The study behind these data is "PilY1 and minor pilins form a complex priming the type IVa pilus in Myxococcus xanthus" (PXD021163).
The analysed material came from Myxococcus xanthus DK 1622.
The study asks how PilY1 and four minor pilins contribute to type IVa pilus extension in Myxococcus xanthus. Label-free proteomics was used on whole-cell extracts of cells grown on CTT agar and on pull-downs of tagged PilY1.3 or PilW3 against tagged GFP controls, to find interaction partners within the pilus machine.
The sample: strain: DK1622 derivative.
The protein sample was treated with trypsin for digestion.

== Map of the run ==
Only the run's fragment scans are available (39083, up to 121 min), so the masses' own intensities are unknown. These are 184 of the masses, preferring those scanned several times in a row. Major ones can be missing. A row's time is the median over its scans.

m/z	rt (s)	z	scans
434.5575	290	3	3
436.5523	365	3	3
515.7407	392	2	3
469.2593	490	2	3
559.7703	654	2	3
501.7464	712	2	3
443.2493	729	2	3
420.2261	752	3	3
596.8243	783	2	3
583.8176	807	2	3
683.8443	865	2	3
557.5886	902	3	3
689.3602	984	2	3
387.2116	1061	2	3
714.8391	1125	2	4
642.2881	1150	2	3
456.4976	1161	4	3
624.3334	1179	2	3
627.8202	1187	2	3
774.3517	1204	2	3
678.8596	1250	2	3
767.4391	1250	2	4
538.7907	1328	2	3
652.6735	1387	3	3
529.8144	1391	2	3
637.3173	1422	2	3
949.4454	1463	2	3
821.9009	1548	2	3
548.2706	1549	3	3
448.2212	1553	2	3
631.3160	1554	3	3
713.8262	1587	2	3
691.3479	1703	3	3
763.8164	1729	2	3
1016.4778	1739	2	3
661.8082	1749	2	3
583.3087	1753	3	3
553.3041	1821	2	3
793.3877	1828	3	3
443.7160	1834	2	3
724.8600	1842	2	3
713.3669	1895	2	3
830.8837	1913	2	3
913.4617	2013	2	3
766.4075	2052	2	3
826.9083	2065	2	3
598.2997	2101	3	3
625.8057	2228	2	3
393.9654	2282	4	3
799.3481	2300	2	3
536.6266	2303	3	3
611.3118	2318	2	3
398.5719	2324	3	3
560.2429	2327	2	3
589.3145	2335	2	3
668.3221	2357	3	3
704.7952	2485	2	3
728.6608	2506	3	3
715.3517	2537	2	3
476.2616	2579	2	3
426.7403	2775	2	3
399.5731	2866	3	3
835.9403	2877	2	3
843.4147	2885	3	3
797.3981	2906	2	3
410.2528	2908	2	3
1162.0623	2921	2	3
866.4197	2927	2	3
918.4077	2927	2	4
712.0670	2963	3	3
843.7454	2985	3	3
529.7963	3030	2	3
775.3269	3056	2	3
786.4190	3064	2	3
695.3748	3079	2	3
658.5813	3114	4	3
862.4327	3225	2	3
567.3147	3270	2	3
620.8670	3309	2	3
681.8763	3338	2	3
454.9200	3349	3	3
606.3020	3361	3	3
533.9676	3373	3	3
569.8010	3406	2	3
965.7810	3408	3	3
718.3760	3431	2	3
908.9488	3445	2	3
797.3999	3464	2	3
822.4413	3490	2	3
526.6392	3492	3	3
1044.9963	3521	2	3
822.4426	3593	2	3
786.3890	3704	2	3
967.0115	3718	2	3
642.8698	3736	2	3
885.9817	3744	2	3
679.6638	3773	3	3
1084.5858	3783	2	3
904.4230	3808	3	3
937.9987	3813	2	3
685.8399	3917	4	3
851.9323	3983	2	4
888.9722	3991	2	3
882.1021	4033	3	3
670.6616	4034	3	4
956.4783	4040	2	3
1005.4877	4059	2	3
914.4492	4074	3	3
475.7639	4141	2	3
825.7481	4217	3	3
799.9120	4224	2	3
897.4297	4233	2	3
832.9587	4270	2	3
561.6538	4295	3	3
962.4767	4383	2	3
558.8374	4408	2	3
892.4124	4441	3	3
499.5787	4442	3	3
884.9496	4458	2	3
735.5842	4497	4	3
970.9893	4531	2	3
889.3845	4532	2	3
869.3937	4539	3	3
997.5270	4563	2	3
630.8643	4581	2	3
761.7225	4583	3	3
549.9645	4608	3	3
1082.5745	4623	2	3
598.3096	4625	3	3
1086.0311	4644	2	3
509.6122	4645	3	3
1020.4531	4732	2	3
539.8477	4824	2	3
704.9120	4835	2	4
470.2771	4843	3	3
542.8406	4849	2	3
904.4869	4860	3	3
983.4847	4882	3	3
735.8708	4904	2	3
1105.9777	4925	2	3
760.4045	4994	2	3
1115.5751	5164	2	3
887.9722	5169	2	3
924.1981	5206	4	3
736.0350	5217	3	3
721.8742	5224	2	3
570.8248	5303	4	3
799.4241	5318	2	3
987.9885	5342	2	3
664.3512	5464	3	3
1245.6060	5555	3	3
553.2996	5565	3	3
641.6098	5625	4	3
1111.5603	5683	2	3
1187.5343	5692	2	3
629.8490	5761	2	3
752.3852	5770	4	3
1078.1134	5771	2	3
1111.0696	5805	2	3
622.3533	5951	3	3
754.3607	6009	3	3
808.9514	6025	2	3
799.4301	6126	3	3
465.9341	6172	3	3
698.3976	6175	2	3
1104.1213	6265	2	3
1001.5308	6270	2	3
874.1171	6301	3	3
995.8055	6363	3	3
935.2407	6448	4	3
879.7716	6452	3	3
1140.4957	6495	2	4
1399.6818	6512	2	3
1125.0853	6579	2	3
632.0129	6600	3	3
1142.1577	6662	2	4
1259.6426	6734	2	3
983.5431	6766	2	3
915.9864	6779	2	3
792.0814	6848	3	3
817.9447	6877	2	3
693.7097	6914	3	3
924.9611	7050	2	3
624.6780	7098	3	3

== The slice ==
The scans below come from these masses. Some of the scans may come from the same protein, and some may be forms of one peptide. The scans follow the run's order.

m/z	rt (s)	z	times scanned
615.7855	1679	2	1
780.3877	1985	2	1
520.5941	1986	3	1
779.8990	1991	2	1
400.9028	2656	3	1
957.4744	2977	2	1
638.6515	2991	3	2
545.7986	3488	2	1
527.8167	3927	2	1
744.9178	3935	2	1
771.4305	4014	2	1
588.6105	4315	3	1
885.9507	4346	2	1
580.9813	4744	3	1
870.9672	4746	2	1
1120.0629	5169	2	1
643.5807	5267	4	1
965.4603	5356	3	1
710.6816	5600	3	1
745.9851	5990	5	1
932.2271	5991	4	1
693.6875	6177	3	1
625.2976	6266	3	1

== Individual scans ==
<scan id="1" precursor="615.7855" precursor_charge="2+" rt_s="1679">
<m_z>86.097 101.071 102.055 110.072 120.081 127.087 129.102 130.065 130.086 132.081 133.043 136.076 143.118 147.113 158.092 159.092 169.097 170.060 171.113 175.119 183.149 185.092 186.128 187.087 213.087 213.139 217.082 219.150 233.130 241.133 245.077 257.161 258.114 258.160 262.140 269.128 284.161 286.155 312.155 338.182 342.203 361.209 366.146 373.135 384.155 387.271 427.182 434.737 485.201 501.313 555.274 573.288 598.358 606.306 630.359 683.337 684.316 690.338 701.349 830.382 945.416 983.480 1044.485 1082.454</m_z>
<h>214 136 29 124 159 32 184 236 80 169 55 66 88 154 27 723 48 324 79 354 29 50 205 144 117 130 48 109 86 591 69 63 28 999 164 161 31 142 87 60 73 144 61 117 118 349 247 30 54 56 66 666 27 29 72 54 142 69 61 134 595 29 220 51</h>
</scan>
Best hit: WVDEQPDVDK
Reliability: 99%
Lower-ranked matches: none
Source protein: PatA-like N-terminal domain-containing protein (MXAN_2693, Q1D8W3)
What each peak is: 101.071 (imm(Q)), 102.055 (imm(E)), 129.102 (y1-H2O), 130.086 (y1-NH3), 147.113 (y1), 159.092 (imm(W)), 185.092 (internal-PD-CO), 213.087 (internal-PD), 217.082 (internal-DE-CO), 245.077 (internal-DE), 258.160 (a2), 262.140 (y2), 286.155 (b2), 312.155 (internal-PDV), 361.209 (y3), 373.135 (internal-DEQ), 427.182 (internal-PDVD), 555.274 (y5-H2O), 573.288 (y5), 683.337 (y6-H2O), 684.316 (y6-NH3), 701.349 (y6), 830.382 (y7), 945.416 (y8), 1044.485 (y9)

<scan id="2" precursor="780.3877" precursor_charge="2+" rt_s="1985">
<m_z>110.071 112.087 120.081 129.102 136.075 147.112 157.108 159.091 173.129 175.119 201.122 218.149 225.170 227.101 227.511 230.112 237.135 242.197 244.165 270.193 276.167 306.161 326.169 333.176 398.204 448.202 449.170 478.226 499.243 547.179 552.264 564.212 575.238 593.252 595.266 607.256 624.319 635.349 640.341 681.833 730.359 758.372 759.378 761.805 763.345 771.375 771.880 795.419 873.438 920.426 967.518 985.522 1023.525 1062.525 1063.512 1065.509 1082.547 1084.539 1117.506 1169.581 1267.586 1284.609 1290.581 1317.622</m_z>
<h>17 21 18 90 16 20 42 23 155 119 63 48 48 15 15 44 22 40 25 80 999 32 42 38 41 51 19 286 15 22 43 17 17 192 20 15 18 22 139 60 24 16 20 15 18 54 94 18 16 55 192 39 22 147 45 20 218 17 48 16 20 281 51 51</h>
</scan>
Best hit: RIPGTDIVDN[Deamidated]SDTR
Reliability: 99%
Lower-ranked matches: none
Source protein: Lipoprotein (MXAN_2525, Q1D9C9)
What each peak is: 112.087 (imm(R-NH3)), 157.108 (y1-H2O), 175.119 (y1), 242.197 (a2), 270.193 (b2), 276.167 (y2), 478.226 (y4), 575.238 (y5-H2O), 593.252 (y5), 640.341 (b6), 771.375 (parent-H2O²⁺), 771.880 (parent-NH3²⁺), 920.426 (y8), 967.518 (b9), 1082.547 (b10), 1169.581 (b11), 1267.586 (b12-NH3), 1284.609 (b12), 1290.581 (y12)

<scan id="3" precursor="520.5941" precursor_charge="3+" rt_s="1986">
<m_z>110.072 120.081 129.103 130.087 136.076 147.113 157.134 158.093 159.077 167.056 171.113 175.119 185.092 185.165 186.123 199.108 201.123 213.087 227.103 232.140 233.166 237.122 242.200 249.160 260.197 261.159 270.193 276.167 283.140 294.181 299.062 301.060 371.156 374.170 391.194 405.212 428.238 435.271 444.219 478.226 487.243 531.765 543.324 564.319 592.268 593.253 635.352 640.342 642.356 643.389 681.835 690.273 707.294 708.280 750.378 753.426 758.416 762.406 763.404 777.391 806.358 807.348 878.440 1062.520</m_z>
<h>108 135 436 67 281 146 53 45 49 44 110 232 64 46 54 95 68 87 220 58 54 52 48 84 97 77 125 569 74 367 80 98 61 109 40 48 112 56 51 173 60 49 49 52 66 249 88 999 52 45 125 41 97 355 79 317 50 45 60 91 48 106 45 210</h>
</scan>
Same neutral mass as scan 2, at another charge and at about the same time. The peaks in common include that scan's b2, b6, y1, y2, y4 and y5.
Best hit: RIPGTDIVDN[Deamidated]SDTR
Reliability: 99%
Lower-ranked matches: none
Source protein: Lipoprotein (MXAN_2525, Q1D9C9)
What each peak is: 158.093 (y1-NH3), 159.077 (internal-GT), 175.119 (y1), 242.200 (a2), 270.193 (b2), 276.167 (y2), 371.156 (internal-PGTD), 374.170 (y3-NH3), 391.194 (y3), 478.226 (y4), 593.253 (y5), 640.342 (b6), 690.273 (y6-H2O), 708.280 (y6), 753.426 (b7), 807.348 (y7)

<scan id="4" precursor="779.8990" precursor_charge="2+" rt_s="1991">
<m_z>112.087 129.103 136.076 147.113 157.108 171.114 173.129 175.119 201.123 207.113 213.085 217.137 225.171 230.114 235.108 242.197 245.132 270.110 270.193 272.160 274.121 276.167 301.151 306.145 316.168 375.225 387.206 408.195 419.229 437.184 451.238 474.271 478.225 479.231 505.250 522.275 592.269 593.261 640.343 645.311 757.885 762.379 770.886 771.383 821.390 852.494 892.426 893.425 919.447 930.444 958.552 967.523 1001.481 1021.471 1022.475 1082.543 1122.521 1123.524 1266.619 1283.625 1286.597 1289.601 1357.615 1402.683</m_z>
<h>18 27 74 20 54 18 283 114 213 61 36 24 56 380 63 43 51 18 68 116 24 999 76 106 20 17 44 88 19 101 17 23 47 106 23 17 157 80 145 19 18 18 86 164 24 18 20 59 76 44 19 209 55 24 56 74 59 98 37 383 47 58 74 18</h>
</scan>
Against scan 3, this peptide measures about 0.98 Da lighter. Recurring here: scan 3's b2, b6, y1, y2 and y4. Shifted by that mass: scan 3's y5 to 592.269.
Best hit: RIPGTDIVDNSDTR
Reliability: 99%
Lower-ranked matches: none
Source protein: Lipoprotein (MXAN_2525, Q1D9C9)
What each peak is: 112.087 (imm(R-NH3)), 157.108 (y1-H2O), 175.119 (y1), 242.197 (a2), 270.193 (b2), 276.167 (y2), 478.225 (y4), 592.269 (y5), 640.343 (b6), 770.886 (parent-H2O²⁺), 771.383 (parent-NH3²⁺), 852.494 (b8), 919.447 (y8), 967.523 (b9), 1283.625 (b12), 1289.601 (y12), 1402.683 (y13)
Probable second peptide in the scan: SIAYTEADTTEVEK/2 at m/z 778.87, with 147.113 (y1), 201.123 (b2), 272.160 (b3), 375.225 (y3), 821.390 (y7), 892.426 (y8), 1021.471 (y9), 1122.521 (y10)

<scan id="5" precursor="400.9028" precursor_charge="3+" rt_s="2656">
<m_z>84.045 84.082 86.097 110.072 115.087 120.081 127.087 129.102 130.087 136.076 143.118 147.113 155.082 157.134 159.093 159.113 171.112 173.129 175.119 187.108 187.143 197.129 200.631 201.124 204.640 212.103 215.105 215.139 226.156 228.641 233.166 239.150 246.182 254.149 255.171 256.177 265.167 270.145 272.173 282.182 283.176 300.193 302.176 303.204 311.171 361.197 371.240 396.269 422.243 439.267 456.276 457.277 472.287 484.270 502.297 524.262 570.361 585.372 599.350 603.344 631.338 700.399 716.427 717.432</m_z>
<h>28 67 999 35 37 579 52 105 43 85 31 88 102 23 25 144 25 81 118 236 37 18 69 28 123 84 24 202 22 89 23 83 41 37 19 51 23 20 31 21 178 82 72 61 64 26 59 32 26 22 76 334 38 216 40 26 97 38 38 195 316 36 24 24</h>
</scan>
Best hit: VRPMFIGPGVK
Reliability: 99%
Lower-ranked matches: none
Source protein: Type III pantothenate kinase (coaX, Q1D4U7)
What each peak is: 84.082 (imm(K-NH3)), 86.097 (imm(L/I)), 120.081 (b2-NH3²⁺), 127.087 (internal-GP-CO), 129.102 (y1-H2O), 130.087 (y1-NH3), 143.118 (internal-IG-CO), 147.113 (y1), 155.082 (internal-GP), 171.112 (internal-IG), 200.631 (y4²⁺), 212.103 (internal-GPG), 239.150 (b2-NH3), 246.182 (y2), 254.149 (internal-PGV), 256.177 (b2), 303.204 (y3), 311.171 (internal-GPGV), 456.276 (a4), 457.277 (y5), 484.270 (b4), 570.361 (y6), 603.344 (a5), 631.338 (b5), 700.399 (y7-NH3), 717.432 (y7)

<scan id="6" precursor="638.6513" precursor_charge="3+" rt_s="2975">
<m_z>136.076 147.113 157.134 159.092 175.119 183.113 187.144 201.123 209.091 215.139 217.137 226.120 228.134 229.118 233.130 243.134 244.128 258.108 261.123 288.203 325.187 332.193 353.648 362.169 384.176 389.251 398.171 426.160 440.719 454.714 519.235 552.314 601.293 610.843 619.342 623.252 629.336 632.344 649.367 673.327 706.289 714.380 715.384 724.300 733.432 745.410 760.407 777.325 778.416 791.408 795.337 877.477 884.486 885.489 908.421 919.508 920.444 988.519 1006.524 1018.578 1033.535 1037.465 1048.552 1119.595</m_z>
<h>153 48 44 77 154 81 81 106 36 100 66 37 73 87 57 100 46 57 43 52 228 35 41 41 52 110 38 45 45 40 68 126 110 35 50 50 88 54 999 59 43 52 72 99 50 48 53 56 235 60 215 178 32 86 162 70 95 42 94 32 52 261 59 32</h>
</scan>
Best hit: AN[Deamidated]GNHQTALEVEPYTIR
Reliability: 85%
Lower-ranked matches: ANGN[Deamidated]HQTALEVEPYTIR (prob. 10%)
Source protein: 5'-nucleotidase family protein (MXAN_2661, Q1D8Z3)
What each peak is (first sequence): 136.076 (imm(Y)), 175.119 (y1), 187.144 (internal-TI-CO), 201.123 (internal-EV-CO), 215.139 (internal-TI), 229.118 (internal-EV), 233.130 (internal-PY-CO), 243.134 (internal-LE), 261.123 (internal-PY), 288.203 (y2), 325.187 (y5²⁺), 353.648 (b7-H2O²⁺), 362.169 (internal-PYT), 389.251 (y3), 398.171 (b8²⁺), 454.714 (b9²⁺), 519.235 (b10²⁺), 552.314 (y4), 623.252 (b6), 632.344 (y5-NH3), 649.367 (y5), 706.289 (b7-H2O), 724.300 (b7), 777.325 (b8-H2O), 778.416 (y6), 795.337 (b8), 877.477 (y7), 908.421 (b9), 988.519 (y8-H2O), 1006.524 (y8), 1037.465 (b10), 1119.595 (y9)

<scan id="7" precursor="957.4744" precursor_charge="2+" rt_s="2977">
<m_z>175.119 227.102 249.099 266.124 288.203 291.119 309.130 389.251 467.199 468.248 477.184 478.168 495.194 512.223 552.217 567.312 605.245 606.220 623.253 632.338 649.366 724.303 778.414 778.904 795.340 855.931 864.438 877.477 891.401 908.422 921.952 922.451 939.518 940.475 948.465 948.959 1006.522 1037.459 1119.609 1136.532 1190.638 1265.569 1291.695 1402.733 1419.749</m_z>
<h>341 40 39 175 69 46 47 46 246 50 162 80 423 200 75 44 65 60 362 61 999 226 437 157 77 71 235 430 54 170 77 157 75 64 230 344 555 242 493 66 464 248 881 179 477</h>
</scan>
The same neutral mass as scan 6, in a different charge state and at about the same time. The peaks in common include scan 6's y1, y2, y3, y5, y6, y7, y8 and y9.
Best hit: AN[Deamidated]GNHQTALEVEPYTIR
Reliability: 99%
Lower-ranked matches: none
Source protein: 5'-nucleotidase family protein (MXAN_2661, Q1D8Z3)
What each peak is: 175.119 (y1), 227.102 (internal-EP), 266.124 (internal-HQ), 288.203 (y2), 309.130 (internal-GNH), 389.251 (y3), 467.199 (a5), 477.184 (b5-H2O), 478.168 (b5-NH3), 495.194 (b5), 605.245 (b6-H2O), 606.220 (b6-NH3), 623.253 (b6), 632.338 (y5-NH3), 649.366 (y5), 724.303 (b7), 778.414 (y6), 778.904 (y13²⁺), 795.340 (b8), 855.931 (y15-NH3²⁺), 864.438 (y15²⁺), 877.477 (y7), 891.401 (b9-NH3), 908.422 (b9), 921.952 (y16²⁺), 922.451 (y16²⁺ 13C), 948.465 (parent-H2O²⁺), 948.959 (parent-NH3²⁺), 1006.522 (y8), 1037.459 (b10), 1119.609 (y9), 1136.532 (b11), 1190.638 (y10), 1265.569 (b12), 1291.695 (y11), 1402.733 (y12-NH3), 1419.749 (y12)

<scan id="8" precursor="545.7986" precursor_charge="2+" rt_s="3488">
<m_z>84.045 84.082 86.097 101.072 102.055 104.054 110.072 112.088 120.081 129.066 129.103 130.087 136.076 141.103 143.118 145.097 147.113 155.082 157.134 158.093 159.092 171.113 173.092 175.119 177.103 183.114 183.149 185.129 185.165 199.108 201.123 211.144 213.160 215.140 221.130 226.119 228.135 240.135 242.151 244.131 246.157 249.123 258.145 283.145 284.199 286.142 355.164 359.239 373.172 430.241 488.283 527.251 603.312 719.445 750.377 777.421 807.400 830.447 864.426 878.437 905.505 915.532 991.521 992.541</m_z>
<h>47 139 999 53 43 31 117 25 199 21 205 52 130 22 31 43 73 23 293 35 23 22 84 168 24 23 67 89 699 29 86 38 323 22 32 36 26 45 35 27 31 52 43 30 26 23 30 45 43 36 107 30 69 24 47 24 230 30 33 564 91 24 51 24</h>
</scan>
Best hit: VLAGFDELAR
Reliability: 99%
Lower-ranked matches: none
Source protein: PatA-like N-terminal domain-containing protein (MXAN_2693, Q1D8W3)
What each peak is: 84.045 (imm(E-H2O)), 86.097 (imm(L/I)), 101.072 (internal-AG-CO), 102.055 (imm(E)), 112.088 (imm(R-NH3)), 120.081 (imm(F)), 129.066 (internal-AG), 157.134 (internal-LA-CO), 158.093 (y1-NH3), 175.119 (y1), 185.129 (internal-LA), 185.165 (a2), 213.160 (b2), 242.151 (internal-LAG), 246.157 (y2), 284.199 (b3), 359.239 (y3), 488.283 (b5), 603.312 (b6), 750.377 (y6), 807.400 (y7), 878.437 (y8), 991.521 (y9)

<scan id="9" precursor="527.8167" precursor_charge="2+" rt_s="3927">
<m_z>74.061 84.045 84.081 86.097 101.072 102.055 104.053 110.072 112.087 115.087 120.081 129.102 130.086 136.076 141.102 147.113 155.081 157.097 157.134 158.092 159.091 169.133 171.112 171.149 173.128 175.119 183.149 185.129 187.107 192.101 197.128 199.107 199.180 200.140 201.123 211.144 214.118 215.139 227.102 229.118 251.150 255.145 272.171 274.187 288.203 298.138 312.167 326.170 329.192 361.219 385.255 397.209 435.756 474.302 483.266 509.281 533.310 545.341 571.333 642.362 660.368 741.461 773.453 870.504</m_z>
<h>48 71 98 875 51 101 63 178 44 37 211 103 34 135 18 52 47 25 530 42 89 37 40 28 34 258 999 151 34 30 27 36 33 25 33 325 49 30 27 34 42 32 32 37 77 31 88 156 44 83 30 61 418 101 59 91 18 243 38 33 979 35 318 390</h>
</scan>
Best hit: ALPIDALSVR
Reliability: 99%
Lower-ranked matches: none
Source protein: PatA-like N-terminal domain-containing protein (MXAN_2693, Q1D8W3)
What each peak is: 86.097 (imm(L/I)), 112.087 (imm(R-NH3)), 157.134 (a2), 158.092 (y1-NH3), 173.128 (internal-LS-CO), 175.119 (y1), 183.149 (internal-LP-CO), 185.129 (b2), 187.107 (internal-SV), 201.123 (internal-LS), 211.144 (internal-LP), 229.118 (internal-ID), 274.187 (y2), 326.170 (internal-PID), 361.219 (y3), 397.209 (internal-PIDA), 435.756 (y8²⁺), 474.302 (y4), 545.341 (y5), 642.362 (y6-H2O), 660.368 (y6), 773.453 (y7), 870.504 (y8)

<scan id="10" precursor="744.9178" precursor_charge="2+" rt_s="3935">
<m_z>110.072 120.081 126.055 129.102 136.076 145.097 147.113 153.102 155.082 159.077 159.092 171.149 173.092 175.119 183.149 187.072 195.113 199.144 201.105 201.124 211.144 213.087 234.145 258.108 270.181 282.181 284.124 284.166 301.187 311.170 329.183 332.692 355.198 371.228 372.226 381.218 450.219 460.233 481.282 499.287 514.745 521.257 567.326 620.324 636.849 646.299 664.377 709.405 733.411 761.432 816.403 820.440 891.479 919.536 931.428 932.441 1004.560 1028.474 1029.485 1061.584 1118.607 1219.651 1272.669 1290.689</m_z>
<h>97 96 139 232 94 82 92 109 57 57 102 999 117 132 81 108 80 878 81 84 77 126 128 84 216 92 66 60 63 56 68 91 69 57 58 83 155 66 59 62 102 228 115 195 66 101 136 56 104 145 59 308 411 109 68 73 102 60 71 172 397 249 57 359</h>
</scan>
Best hit: VVATGGLASLVASESK
Reliability: 99%
Lower-ranked matches: none
Source protein: Type III pantothenate kinase (coaX, Q1D4U7)
What each peak is: 129.102 (y1-H2O), 145.097 (internal-AT-CO), 147.113 (y1), 155.082 (internal-AT-H2O), 159.077 (internal-TG), 171.149 (a2), 173.092 (internal-AT), 199.144 (b2), 201.124 (internal-SL), 234.145 (y2), 270.181 (b3), 329.183 (internal-VATG), 371.228 (b4), 450.219 (y4), 521.257 (y5), 620.324 (y6), 636.849 (y14-H2O²⁺), 733.411 (y7), 820.440 (y8), 891.479 (y9), 1004.560 (y10), 1061.584 (y11), 1118.607 (y12), 1219.651 (y13), 1272.669 (y14-H2O), 1290.689 (y14)

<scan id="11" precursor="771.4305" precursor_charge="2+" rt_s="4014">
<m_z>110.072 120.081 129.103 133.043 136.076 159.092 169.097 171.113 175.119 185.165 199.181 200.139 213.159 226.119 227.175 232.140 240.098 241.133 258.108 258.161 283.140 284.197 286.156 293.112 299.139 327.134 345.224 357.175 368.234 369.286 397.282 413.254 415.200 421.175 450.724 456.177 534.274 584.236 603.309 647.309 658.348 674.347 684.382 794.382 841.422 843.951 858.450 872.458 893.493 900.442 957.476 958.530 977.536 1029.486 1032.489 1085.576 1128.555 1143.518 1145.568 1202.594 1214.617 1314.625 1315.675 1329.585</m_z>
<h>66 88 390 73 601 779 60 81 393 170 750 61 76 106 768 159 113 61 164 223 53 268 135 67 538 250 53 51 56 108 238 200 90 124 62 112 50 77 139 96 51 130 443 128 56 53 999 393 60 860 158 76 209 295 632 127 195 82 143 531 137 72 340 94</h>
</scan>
Best hit: IILGLC[Carbamidomethyl]TSPQNLGR
Reliability: 99%
Lower-ranked matches: none
Source protein: PatA-like N-terminal domain-containing protein (MXAN_2693, Q1D8W3)
What each peak is: 133.043 (imm(C(cam))), 175.119 (y1), 199.181 (a2), 227.175 (b2), 232.140 (y2), 284.197 (internal-ILG), 345.224 (y3), 369.286 (a4), 397.282 (b4), 658.348 (y12²⁺), 684.382 (y6), 872.458 (y8), 1032.489 (y9), 1128.555 (y10-NH3), 1145.568 (y10), 1202.594 (y11), 1315.675 (y12)
Probable second peptide in the scan: YYEQVPLNLMDR/2 at m/z 770.88, with 327.134 (b2), 456.177 (b3), 534.274 (y4), 584.236 (b4), 858.450 (y7), 1085.576 (y9), 1214.617 (y10)

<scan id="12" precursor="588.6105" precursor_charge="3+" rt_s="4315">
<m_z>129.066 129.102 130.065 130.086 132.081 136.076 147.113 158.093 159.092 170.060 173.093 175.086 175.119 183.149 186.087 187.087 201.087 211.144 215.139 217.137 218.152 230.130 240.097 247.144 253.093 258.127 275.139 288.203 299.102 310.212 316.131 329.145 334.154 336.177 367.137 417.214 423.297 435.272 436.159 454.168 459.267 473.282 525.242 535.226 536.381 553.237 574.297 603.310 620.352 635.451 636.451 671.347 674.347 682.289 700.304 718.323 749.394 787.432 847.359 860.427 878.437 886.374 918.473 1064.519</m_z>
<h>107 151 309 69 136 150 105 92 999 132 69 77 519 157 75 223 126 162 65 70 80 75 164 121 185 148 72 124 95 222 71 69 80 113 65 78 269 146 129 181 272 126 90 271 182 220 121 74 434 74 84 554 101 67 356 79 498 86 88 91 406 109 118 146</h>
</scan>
Best hit: HDNSVFWEEGQFLR
Reliability: 99%
Lower-ranked matches: none
Source protein: 5'-nucleotidase family protein (MXAN_2661, Q1D8Z3)
What each peak is: 158.093 (y1-NH3), 159.092 (imm(W)), 175.119 (y1), 186.087 (internal-GQ), 247.144 (internal-VF), 253.093 (b2), 288.203 (y2), 316.131 (internal-WE), 334.154 (internal-FW), 367.137 (b3), 435.272 (y3), 436.159 (b4-H2O), 454.168 (b4), 525.242 (a5), 535.226 (b5-H2O), 553.237 (b5), 620.352 (y5), 682.289 (b6-H2O), 700.304 (b6), 749.394 (y6), 860.427 (y7-H2O), 878.437 (y7), 1064.519 (y8)
Probable second peptide in the scan: PIVLIVAEQQPDGNLR/3 at m/z 588.00, with 211.144 (b2), 310.212 (b3), 423.297 (b4), 459.267 (y4), 536.381 (b5), 574.297 (y5), 635.451 (b6), 671.347 (y6)

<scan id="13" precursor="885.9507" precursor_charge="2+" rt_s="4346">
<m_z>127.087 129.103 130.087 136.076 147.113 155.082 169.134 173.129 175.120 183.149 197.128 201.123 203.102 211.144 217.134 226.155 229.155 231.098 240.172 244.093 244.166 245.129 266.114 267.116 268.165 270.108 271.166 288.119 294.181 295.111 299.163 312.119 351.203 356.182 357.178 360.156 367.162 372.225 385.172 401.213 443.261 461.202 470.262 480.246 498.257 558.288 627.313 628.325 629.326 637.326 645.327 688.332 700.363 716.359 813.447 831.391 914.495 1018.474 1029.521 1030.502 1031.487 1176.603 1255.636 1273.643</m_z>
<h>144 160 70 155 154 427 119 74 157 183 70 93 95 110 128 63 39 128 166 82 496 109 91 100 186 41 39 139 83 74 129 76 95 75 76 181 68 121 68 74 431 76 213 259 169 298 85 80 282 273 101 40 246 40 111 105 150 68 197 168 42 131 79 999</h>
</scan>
Best hit: no confident match

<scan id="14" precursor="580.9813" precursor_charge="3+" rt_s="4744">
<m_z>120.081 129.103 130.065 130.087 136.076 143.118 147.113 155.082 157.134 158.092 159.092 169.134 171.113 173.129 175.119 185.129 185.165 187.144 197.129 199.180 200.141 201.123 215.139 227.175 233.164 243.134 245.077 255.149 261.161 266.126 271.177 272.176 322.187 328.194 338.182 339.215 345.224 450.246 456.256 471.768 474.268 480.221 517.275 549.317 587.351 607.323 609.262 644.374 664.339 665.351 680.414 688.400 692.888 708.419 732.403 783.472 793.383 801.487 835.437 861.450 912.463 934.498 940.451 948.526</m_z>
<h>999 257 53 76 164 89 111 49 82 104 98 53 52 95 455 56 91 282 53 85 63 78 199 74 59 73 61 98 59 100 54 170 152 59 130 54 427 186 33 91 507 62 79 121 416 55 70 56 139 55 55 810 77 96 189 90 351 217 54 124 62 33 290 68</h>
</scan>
Best hit: AIHQVDEFLTLEGLR
Reliability: 99%
Lower-ranked matches: none
Source protein: Type III pantothenate kinase (coaX, Q1D4U7)
What each peak is: 120.081 (imm(F)), 143.118 (internal-GL-CO), 157.134 (a2), 158.092 (y1-NH3), 171.113 (internal-GL), 175.119 (y1), 185.129 (b2), 187.144 (internal-LT-CO), 197.129 (internal-LT-H2O), 215.139 (internal-LT), 233.164 (internal-FL-CO), 243.134 (internal-LE), 245.077 (internal-DE), 261.161 (internal-FL), 266.126 (internal-HQ), 271.177 (y2-NH3), 322.187 (b3), 328.194 (y3-NH3), 345.224 (y3), 450.246 (b4), 456.256 (y4-H2O), 474.268 (y4), 480.221 (internal-HQVD), 549.317 (b5), 587.351 (y5), 664.339 (b6), 688.400 (y6), 783.472 (y7-H2O), 793.383 (b7), 801.487 (y7), 912.463 (a8), 940.451 (b8)

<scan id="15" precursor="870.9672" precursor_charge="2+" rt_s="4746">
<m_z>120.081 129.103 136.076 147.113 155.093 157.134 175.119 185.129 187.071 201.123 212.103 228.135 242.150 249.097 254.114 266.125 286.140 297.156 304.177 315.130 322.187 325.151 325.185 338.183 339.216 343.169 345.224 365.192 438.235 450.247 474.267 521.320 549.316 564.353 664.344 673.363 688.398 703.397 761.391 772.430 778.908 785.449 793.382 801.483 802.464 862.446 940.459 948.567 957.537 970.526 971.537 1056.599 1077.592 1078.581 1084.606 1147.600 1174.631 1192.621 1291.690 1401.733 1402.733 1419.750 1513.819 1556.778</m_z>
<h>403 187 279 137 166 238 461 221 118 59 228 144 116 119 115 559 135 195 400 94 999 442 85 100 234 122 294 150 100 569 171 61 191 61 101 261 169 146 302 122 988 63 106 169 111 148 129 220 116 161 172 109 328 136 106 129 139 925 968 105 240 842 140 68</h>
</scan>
The same neutral mass as scan 14, at another charge and at about the same time. Recurring here: scan 14's b6, b7, b8, y1, y3, y4, y6 and y7.
Best hit: AIHQVDEFLTLEGLR
Reliability: 99%
Lower-ranked matches: none
Source protein: Type III pantothenate kinase (coaX, Q1D4U7)
What each peak is: 120.081 (imm(F)), 157.134 (a2), 175.119 (y1), 185.129 (b2), 187.071 (internal-EG), 228.135 (internal-QV), 266.125 (internal-HQ), 304.177 (b3-H2O), 322.187 (b3), 345.224 (y3), 365.192 (internal-HQV), 450.247 (b4), 474.267 (y4), 521.320 (a5), 549.316 (b5), 664.344 (b6), 688.398 (y6), 778.908 (y13²⁺), 793.382 (b7), 801.483 (y7), 862.446 (parent-NH3²⁺), 940.459 (b8), 1077.592 (y9), 1192.621 (y10), 1291.690 (y11), 1401.733 (y12-H2O), 1402.733 (y12-NH3), 1419.750 (y12)

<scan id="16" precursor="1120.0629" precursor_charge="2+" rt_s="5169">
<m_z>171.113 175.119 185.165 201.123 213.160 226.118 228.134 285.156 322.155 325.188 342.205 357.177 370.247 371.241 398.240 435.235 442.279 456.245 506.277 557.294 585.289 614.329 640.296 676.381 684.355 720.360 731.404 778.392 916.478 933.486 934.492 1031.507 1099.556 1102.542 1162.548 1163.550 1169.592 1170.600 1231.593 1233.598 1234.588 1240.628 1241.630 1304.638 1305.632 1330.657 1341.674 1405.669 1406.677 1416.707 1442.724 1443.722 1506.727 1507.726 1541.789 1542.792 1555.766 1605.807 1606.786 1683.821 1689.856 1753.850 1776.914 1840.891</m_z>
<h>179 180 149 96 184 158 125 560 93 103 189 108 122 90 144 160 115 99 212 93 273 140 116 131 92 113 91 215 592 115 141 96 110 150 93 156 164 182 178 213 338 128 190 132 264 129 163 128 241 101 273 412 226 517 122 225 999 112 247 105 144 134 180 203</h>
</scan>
Best hit: LVEVDGAPQVEADPVAEMLEK
Reliability: 99%
Lower-ranked matches: none
Source protein: PatA-like N-terminal domain-containing protein (MXAN_2693, Q1D8W3)
What each peak is: 185.165 (a2), 213.160 (b2), 226.118 (internal-GAP), 325.188 (internal-PQV), 342.205 (b3), 357.177 (internal-QVE), 640.296 (internal-PQVEAD), 684.355 (b7), 720.360 (y6), 778.392 (y14²⁺), 916.478 (y8), 1031.507 (y9), 1102.542 (y10), 1231.593 (y11), 1305.632 (b13-H2O), 1330.657 (y12), 1555.766 (y14), 1683.821 (y16)

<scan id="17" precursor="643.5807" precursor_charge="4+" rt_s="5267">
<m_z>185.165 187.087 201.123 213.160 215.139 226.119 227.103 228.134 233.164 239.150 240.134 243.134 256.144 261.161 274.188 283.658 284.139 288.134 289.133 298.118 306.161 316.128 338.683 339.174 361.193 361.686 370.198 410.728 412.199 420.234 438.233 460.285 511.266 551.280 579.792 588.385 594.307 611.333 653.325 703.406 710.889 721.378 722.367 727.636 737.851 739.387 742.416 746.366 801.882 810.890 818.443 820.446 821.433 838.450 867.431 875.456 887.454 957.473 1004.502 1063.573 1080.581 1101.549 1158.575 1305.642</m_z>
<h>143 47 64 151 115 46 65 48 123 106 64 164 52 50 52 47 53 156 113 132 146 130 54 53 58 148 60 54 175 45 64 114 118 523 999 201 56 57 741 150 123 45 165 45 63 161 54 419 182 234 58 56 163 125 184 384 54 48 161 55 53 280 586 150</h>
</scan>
Best hit: QKAPWQVLEWFGPEGDDKSVVR
Reliability: 99%
Lower-ranked matches: none
Source protein: 5'-nucleotidase family protein (MXAN_2661, Q1D8Z3)
What each peak is: 185.165 (internal-VL-CO), 213.160 (internal-VL), 215.139 (internal-LE-CO), 227.103 (internal-PE), 228.134 (internal-QV), 239.150 (b2-H2O), 240.134 (b2-NH3), 243.134 (internal-LE), 256.144 (internal-PW-CO), 274.188 (y2), 284.139 (internal-PW), 288.134 (internal-EW-CO), 298.118 (internal-EW-H2O), 316.128 (internal-EW), 361.193 (b6-H2O²⁺), 361.686 (b6-NH3²⁺), 370.198 (b6²⁺), 410.728 (b7-H2O²⁺), 412.199 (internal-PWQ), 438.233 (y8²⁺), 460.285 (y4), 511.266 (internal-PWQV), 551.280 (y10²⁺), 579.792 (y11²⁺), 588.385 (y5), 594.307 (b5-NH3), 611.333 (b5), 653.325 (y12²⁺), 703.406 (y6), 721.378 (b6-H2O), 722.367 (b6-NH3), 737.851 (y13-NH3²⁺), 739.387 (b6), 746.366 (y13²⁺), 801.882 (y14-H2O²⁺), 810.890 (y14²⁺), 818.443 (y7), 820.446 (b7-H2O), 821.433 (b7-NH3), 838.450 (b7), 867.431 (y15²⁺), 875.456 (y8), 1004.502 (y9), 1080.581 (b9), 1101.549 (y10), 1158.575 (y11), 1305.642 (y12)

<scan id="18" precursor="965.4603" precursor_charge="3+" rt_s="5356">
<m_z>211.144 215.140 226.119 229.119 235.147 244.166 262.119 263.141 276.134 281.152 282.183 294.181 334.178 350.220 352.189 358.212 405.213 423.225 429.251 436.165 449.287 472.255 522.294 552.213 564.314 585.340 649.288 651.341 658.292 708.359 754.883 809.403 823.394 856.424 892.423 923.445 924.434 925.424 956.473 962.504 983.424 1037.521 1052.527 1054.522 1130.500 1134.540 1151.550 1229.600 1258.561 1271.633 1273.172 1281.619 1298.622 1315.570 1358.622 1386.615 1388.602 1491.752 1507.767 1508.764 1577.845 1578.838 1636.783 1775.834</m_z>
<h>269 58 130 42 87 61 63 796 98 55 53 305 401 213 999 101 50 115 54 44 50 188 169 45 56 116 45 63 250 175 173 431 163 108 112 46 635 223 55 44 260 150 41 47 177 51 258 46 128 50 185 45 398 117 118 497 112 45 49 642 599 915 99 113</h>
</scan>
Best hit: VLHVDSGDC[Carbamidomethyl]FQGAPIFNLN[Deamidated]TGEVEFK
Reliability: 99%
Lower-ranked matches: none
Source protein: 5'-nucleotidase family protein (MXAN_2661, Q1D8Z3)
What each peak is: 211.144 (internal-PI), 226.119 (internal-GAP), 229.119 (internal-LN[Deamidated]), 262.119 (internal-FN), 276.134 (internal-FQ), 282.183 (internal-API), 294.181 (y2), 350.220 (b3), 358.212 (internal-PIF), 405.213 (y7²⁺), 423.225 (y3), 429.251 (internal-APIF), 436.165 (internal-C[Carbamidomethyl]FQ), 449.287 (b4), 472.255 (internal-PIFN), 522.294 (y4), 564.314 (b5), 585.340 (internal-PIFNL), 649.288 (b12-H2O²⁺), 651.341 (b6), 658.292 (b12²⁺), 708.359 (b7), 754.883 (y13²⁺), 809.403 (y7), 823.394 (b8), 924.434 (y8), 956.473 (y17²⁺), 983.424 (b9), 1037.521 (y9), 1130.500 (b10), 1134.540 (y10-NH3), 1151.550 (y10), 1258.561 (b11), 1281.619 (y11-NH3), 1298.622 (y11), 1315.570 (b12), 1358.622 (a13), 1386.615 (b13), 1491.752 (y13-NH3), 1508.764 (y13)

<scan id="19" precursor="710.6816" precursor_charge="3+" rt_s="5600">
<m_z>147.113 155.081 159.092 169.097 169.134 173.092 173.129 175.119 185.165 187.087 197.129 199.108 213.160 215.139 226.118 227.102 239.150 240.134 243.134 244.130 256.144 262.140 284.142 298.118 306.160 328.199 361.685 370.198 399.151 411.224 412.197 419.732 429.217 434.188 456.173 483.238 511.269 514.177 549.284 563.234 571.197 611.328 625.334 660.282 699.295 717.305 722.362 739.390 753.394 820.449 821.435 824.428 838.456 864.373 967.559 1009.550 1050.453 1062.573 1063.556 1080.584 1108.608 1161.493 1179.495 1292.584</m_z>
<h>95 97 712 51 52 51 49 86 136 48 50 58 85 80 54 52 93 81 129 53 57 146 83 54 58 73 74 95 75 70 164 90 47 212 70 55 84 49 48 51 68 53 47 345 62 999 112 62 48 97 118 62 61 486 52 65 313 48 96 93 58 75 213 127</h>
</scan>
Compared with scan 17, the neutral mass is about 441.27 Da lighter. Shared peaks include scan 17's b5, b6, b6²⁺, b7 and b9. Moved by the same mass: that scan's y5 to 147.113 (y1 here), y6 to 262.140 (y2 here), y8 to 434.188 (y4 here), y9 to 563.234 (y5 here), y10 to 660.282 (y6 here).
Best hit: QKAPWQVLEWFGPEGDDK
Reliability: 99%
Lower-ranked matches: none
Source protein: 5'-nucleotidase family protein (MXAN_2661, Q1D8Z3)
What each peak is: 147.113 (y1), 155.081 (internal-GP), 159.092 (imm(W)), 169.097 (internal-AP), 185.165 (internal-VL-CO), 199.108 (internal-PE-CO), 213.160 (internal-VL), 215.139 (internal-LE-CO), 227.102 (internal-PE), 239.150 (b2-H2O), 240.134 (b2-NH3), 243.134 (internal-LE), 244.130 (y2-H2O), 256.144 (internal-PW-CO), 262.140 (y2), 284.142 (internal-PW), 328.199 (b3), 361.685 (b6-NH3²⁺), 370.198 (b6²⁺), 399.151 (internal-PEGD), 412.197 (internal-PWQ), 419.732 (b7²⁺), 434.188 (y4), 483.238 (internal-APWQ), 511.269 (internal-PWQV), 514.177 (internal-PEGDD), 563.234 (y5), 611.328 (b5), 660.282 (y6), 699.295 (y7-H2O), 717.305 (y7), 722.362 (b6-NH3), 739.390 (b6), 753.394 (internal-PWQVLE), 820.449 (b7-H2O), 821.435 (b7-NH3), 838.456 (b7), 864.373 (y8), 1050.453 (y9), 1062.573 (b9-H2O), 1063.556 (b9-NH3), 1080.584 (b9), 1161.493 (y10-H2O), 1179.495 (y10), 1292.584 (y11)

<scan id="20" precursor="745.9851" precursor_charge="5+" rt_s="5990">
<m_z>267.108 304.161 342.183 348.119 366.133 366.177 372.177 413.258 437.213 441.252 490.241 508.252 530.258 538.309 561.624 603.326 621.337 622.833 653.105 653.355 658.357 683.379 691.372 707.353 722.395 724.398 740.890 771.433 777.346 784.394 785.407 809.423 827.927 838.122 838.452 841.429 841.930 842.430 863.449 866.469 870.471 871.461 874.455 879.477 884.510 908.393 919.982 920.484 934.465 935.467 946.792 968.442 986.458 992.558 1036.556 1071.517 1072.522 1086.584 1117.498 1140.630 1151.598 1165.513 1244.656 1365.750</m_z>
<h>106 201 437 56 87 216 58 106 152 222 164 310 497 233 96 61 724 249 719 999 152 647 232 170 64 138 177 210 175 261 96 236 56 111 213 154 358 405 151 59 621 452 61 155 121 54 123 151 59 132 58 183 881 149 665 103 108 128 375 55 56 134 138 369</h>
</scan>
Best hit: EHVAALYSDMPPLMVPLMIHDPQGQALLKPEER
Reliability: 99%
Lower-ranked matches: none
Source protein: PatA-like N-terminal domain-containing protein (MXAN_2693, Q1D8W3)
What each peak is: 267.108 (b2), 304.161 (y2), 342.183 (internal-PLM), 348.119 (internal-YSD-H2O), 366.133 (internal-YSD), 366.177 (b3), 437.213 (b4), 441.252 (internal-PLMV), 490.241 (b5-H2O), 508.252 (b5), 530.258 (y4), 538.309 (internal-PPLMV), 603.326 (b6-H2O), 621.337 (b6), 658.357 (y5), 683.379 (y12²⁺), 691.372 (y18³⁺), 707.353 (internal-PLMIHD), 724.398 (y19³⁺), 740.890 (y13²⁺), 771.433 (y6), 784.394 (b7), 809.423 (y14²⁺), 838.122 (y22³⁺), 838.452 (y22³⁺ 13C), 870.471 (y23³⁺), 884.510 (y7), 968.442 (b9-H2O), 986.458 (b9), 1036.556 (y18²⁺), 1117.498 (b10), 1140.630 (y10), 1151.598 (y20²⁺), 1365.750 (y12)

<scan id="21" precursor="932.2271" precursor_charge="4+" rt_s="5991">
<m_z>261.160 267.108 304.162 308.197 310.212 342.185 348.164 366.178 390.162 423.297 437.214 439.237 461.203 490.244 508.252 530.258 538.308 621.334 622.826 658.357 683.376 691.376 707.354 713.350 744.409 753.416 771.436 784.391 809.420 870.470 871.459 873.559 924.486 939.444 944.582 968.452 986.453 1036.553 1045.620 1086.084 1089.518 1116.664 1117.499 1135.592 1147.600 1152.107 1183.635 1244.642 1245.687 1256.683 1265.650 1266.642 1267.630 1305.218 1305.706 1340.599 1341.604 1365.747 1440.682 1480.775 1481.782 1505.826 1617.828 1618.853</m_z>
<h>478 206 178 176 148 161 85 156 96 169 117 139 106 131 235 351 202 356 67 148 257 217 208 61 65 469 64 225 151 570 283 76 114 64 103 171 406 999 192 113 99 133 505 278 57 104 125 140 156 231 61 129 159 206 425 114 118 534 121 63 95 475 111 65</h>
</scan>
Same neutral mass as scan 20, at another charge and at about the same time. Shared peaks include that scan's y5, y6, y12, y12²⁺, y14²⁺, y18²⁺, y18³⁺ and y23³⁺.
Best hit: EHVAALYSDMPPLMVPLMIHDPQGQALLKPEER
Reliability: 98%
Lower-ranked matches: none
Source protein: PatA-like N-terminal domain-containing protein (MXAN_2693, Q1D8W3)
What each peak is: 267.108 (b2), 304.162 (y2), 308.197 (internal-PPL), 310.212 (internal-VPL), 342.185 (internal-PLM), 348.164 (b3-H2O), 366.178 (b3), 437.214 (b4), 439.237 (internal-MPPL), 490.244 (b5-H2O), 508.252 (b5), 530.258 (y4), 538.308 (internal-PPLMV), 621.334 (b6), 658.357 (y5), 683.376 (y12²⁺), 691.376 (y18³⁺), 707.354 (internal-PLMIHD), 771.436 (y6), 784.391 (b7), 809.420 (y14²⁺), 870.470 (y23³⁺), 968.452 (b9-H2O), 986.453 (b9), 1036.553 (y18²⁺), 1086.084 (y19²⁺), 1117.499 (b10), 1256.683 (y22²⁺), 1365.747 (y12), 1480.775 (y13), 1481.782 (y13 13C), 1617.828 (y14)

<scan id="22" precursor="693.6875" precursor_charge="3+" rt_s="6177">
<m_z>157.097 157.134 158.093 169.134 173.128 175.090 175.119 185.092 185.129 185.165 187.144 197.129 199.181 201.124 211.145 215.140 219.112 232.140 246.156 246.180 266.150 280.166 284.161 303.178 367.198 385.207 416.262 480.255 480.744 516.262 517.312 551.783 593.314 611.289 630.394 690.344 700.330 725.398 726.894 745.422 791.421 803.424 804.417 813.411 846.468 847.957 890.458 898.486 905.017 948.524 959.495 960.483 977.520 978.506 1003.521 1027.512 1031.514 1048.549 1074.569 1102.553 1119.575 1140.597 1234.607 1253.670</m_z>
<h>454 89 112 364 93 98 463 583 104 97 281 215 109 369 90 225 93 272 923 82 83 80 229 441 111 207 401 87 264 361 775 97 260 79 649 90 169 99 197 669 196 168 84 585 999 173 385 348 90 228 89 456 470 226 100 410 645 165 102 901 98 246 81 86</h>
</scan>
Best hit: DLGREELFAAMTDLTIAGR
Reliability: 99%
Lower-ranked matches: none
Source protein: PatA-like N-terminal domain-containing protein (MXAN_2693, Q1D8W3)
What each peak is: 157.134 (internal-IA-CO), 158.093 (y1-NH3), 175.119 (y1), 185.129 (internal-IA), 187.144 (internal-LT-CO), 197.129 (internal-LT-H2O), 201.124 (a2), 215.140 (internal-LT), 219.112 (internal-FA), 232.140 (y2), 303.178 (y3), 416.262 (y4), 480.255 (y9-H2O²⁺), 480.744 (b8²⁺), 516.262 (b9²⁺), 517.312 (y5), 551.783 (b10²⁺), 630.394 (y6), 700.330 (b6), 745.422 (y7), 813.411 (b7), 846.468 (y8), 959.495 (y9-H2O), 960.483 (b8), 977.520 (y9), 1003.521 (a9), 1031.514 (b9), 1048.549 (y10), 1102.553 (b10), 1119.575 (y11)

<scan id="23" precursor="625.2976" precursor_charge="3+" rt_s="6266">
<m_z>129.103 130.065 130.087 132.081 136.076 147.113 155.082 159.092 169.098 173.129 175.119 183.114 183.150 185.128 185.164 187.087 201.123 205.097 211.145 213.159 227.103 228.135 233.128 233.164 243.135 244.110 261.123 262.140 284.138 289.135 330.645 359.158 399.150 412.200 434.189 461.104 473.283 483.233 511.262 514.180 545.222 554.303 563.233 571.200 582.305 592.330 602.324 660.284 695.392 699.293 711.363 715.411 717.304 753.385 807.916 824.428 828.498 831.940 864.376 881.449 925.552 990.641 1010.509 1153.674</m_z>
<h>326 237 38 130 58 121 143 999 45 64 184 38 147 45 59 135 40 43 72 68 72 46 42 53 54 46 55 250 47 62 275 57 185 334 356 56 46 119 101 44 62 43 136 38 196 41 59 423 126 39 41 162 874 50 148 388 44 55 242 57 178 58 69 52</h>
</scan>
Against scan 19, the neutral mass is about 256.15 Da lighter. Shared peaks include scan 19's y1, y2, y4, y5, y6, y7 and y8. Moved by the same mass: that scan's b6 to 483.233 (b4 here), b7 to 582.305 (b5 here), b9 to 824.428 (b7 here).
Best hit: APWQVLEWFGPEGDDK
Reliability: 99%
Lower-ranked matches: none
Source protein: 5'-nucleotidase family protein (MXAN_2661, Q1D8Z3)
What each peak is: 129.103 (y1-H2O), 130.087 (y1-NH3), 147.113 (y1), 155.082 (internal-GP), 159.092 (imm(W)), 169.098 (b2), 185.164 (internal-VL-CO), 205.097 (internal-FG), 213.159 (internal-VL), 227.103 (internal-PE), 228.135 (internal-QV), 243.135 (internal-LE), 262.140 (y2), 284.138 (internal-PW), 330.645 (y6²⁺), 359.158 (y7²⁺), 399.150 (internal-PEGD), 412.200 (internal-PWQ), 434.189 (y4), 483.233 (b4), 514.180 (internal-PEGDD), 545.222 (y5-H2O), 563.233 (y5), 582.305 (b5), 660.284 (y6), 695.392 (b6), 699.293 (y7-H2O), 717.304 (y7), 824.428 (b7), 864.376 (y8), 1010.509 (b8)

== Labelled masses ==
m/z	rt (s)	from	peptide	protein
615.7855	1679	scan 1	WVDEQPDVDK	PatA-like N-terminal domain-containing protein (Q1D8W3)
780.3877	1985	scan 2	RIPGTDIVDN[Deamidated]SDTR	Lipoprotein (Q1D9C9)
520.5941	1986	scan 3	RIPGTDIVDN[Deamidated]SDTR	Lipoprotein (Q1D9C9)
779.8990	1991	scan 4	RIPGTDIVDNSDTR	Lipoprotein (Q1D9C9)
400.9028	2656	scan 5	VRPMFIGPGVK	coaX
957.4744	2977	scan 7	AN[Deamidated]GNHQTALEVEPYTIR	5'-nucleotidase family protein (Q1D8Z3)
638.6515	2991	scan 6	AN[Deamidated]GNHQTALEVEPYTIR (site uncertain)	5'-nucleotidase family protein (Q1D8Z3)
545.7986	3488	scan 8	VLAGFDELAR	PatA-like N-terminal domain-containing protein (Q1D8W3)
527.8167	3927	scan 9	ALPIDALSVR	PatA-like N-terminal domain-containing protein (Q1D8W3)
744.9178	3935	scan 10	VVATGGLASLVASESK	coaX
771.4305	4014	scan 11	IILGLC[Carbamidomethyl]TSPQNLGR	PatA-like N-terminal domain-containing protein (Q1D8W3)
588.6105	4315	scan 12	HDNSVFWEEGQFLR	5'-nucleotidase family protein (Q1D8Z3)
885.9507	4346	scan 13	no label	-
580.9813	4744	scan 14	AIHQVDEFLTLEGLR	coaX
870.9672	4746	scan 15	AIHQVDEFLTLEGLR	coaX
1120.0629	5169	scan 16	LVEVDGAPQVEADPVAEMLEK	PatA-like N-terminal domain-containing protein (Q1D8W3)
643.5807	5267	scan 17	QKAPWQVLEWFGPEGDDKSVVR	5'-nucleotidase family protein (Q1D8Z3)
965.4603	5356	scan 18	VLHVDSGDC[Carbamidomethyl]FQGAPIFNLN[Deamidated]TGEVEFK	5'-nucleotidase family protein (Q1D8Z3)
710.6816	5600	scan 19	QKAPWQVLEWFGPEGDDK	5'-nucleotidase family protein (Q1D8Z3)
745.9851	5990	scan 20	EHVAALYSDMPPLMVPLMIHDPQGQALLKPEER	PatA-like N-terminal domain-containing protein (Q1D8W3)
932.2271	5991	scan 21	EHVAALYSDMPPLMVPLMIHDPQGQALLKPEER	PatA-like N-terminal domain-containing protein (Q1D8W3)
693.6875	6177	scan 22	DLGREELFAAMTDLTIAGR	PatA-like N-terminal domain-containing protein (Q1D8W3)
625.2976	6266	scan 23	APWQVLEWFGPEGDDK	5'-nucleotidase family protein (Q1D8Z3)

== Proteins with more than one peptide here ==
- Scans 1, 8, 9, 11, 16, 20, 21 and 22: 7 peptides of PatA-like N-terminal domain-containing protein (MXAN_2693, Q1D8W3). These scans cover residues 73-82, 102-120, 153-172, 187-200, 224-244 and 284-316 of its 361 residues.
- Scans 5, 10, 14 and 15: 3 peptides of Type III pantothenate kinase (coaX, Q1D4U7). These scans cover residues 83-93 and 217-247 of its 256 residues.
- Scans 6, 7, 12, 17, 18, 19 and 23: 6 peptides of 5'-nucleotidase family protein (MXAN_2661, Q1D8Z3). These scans cover residues 90-115, 163-179, 266-287 and 379-392 of its 794 residues.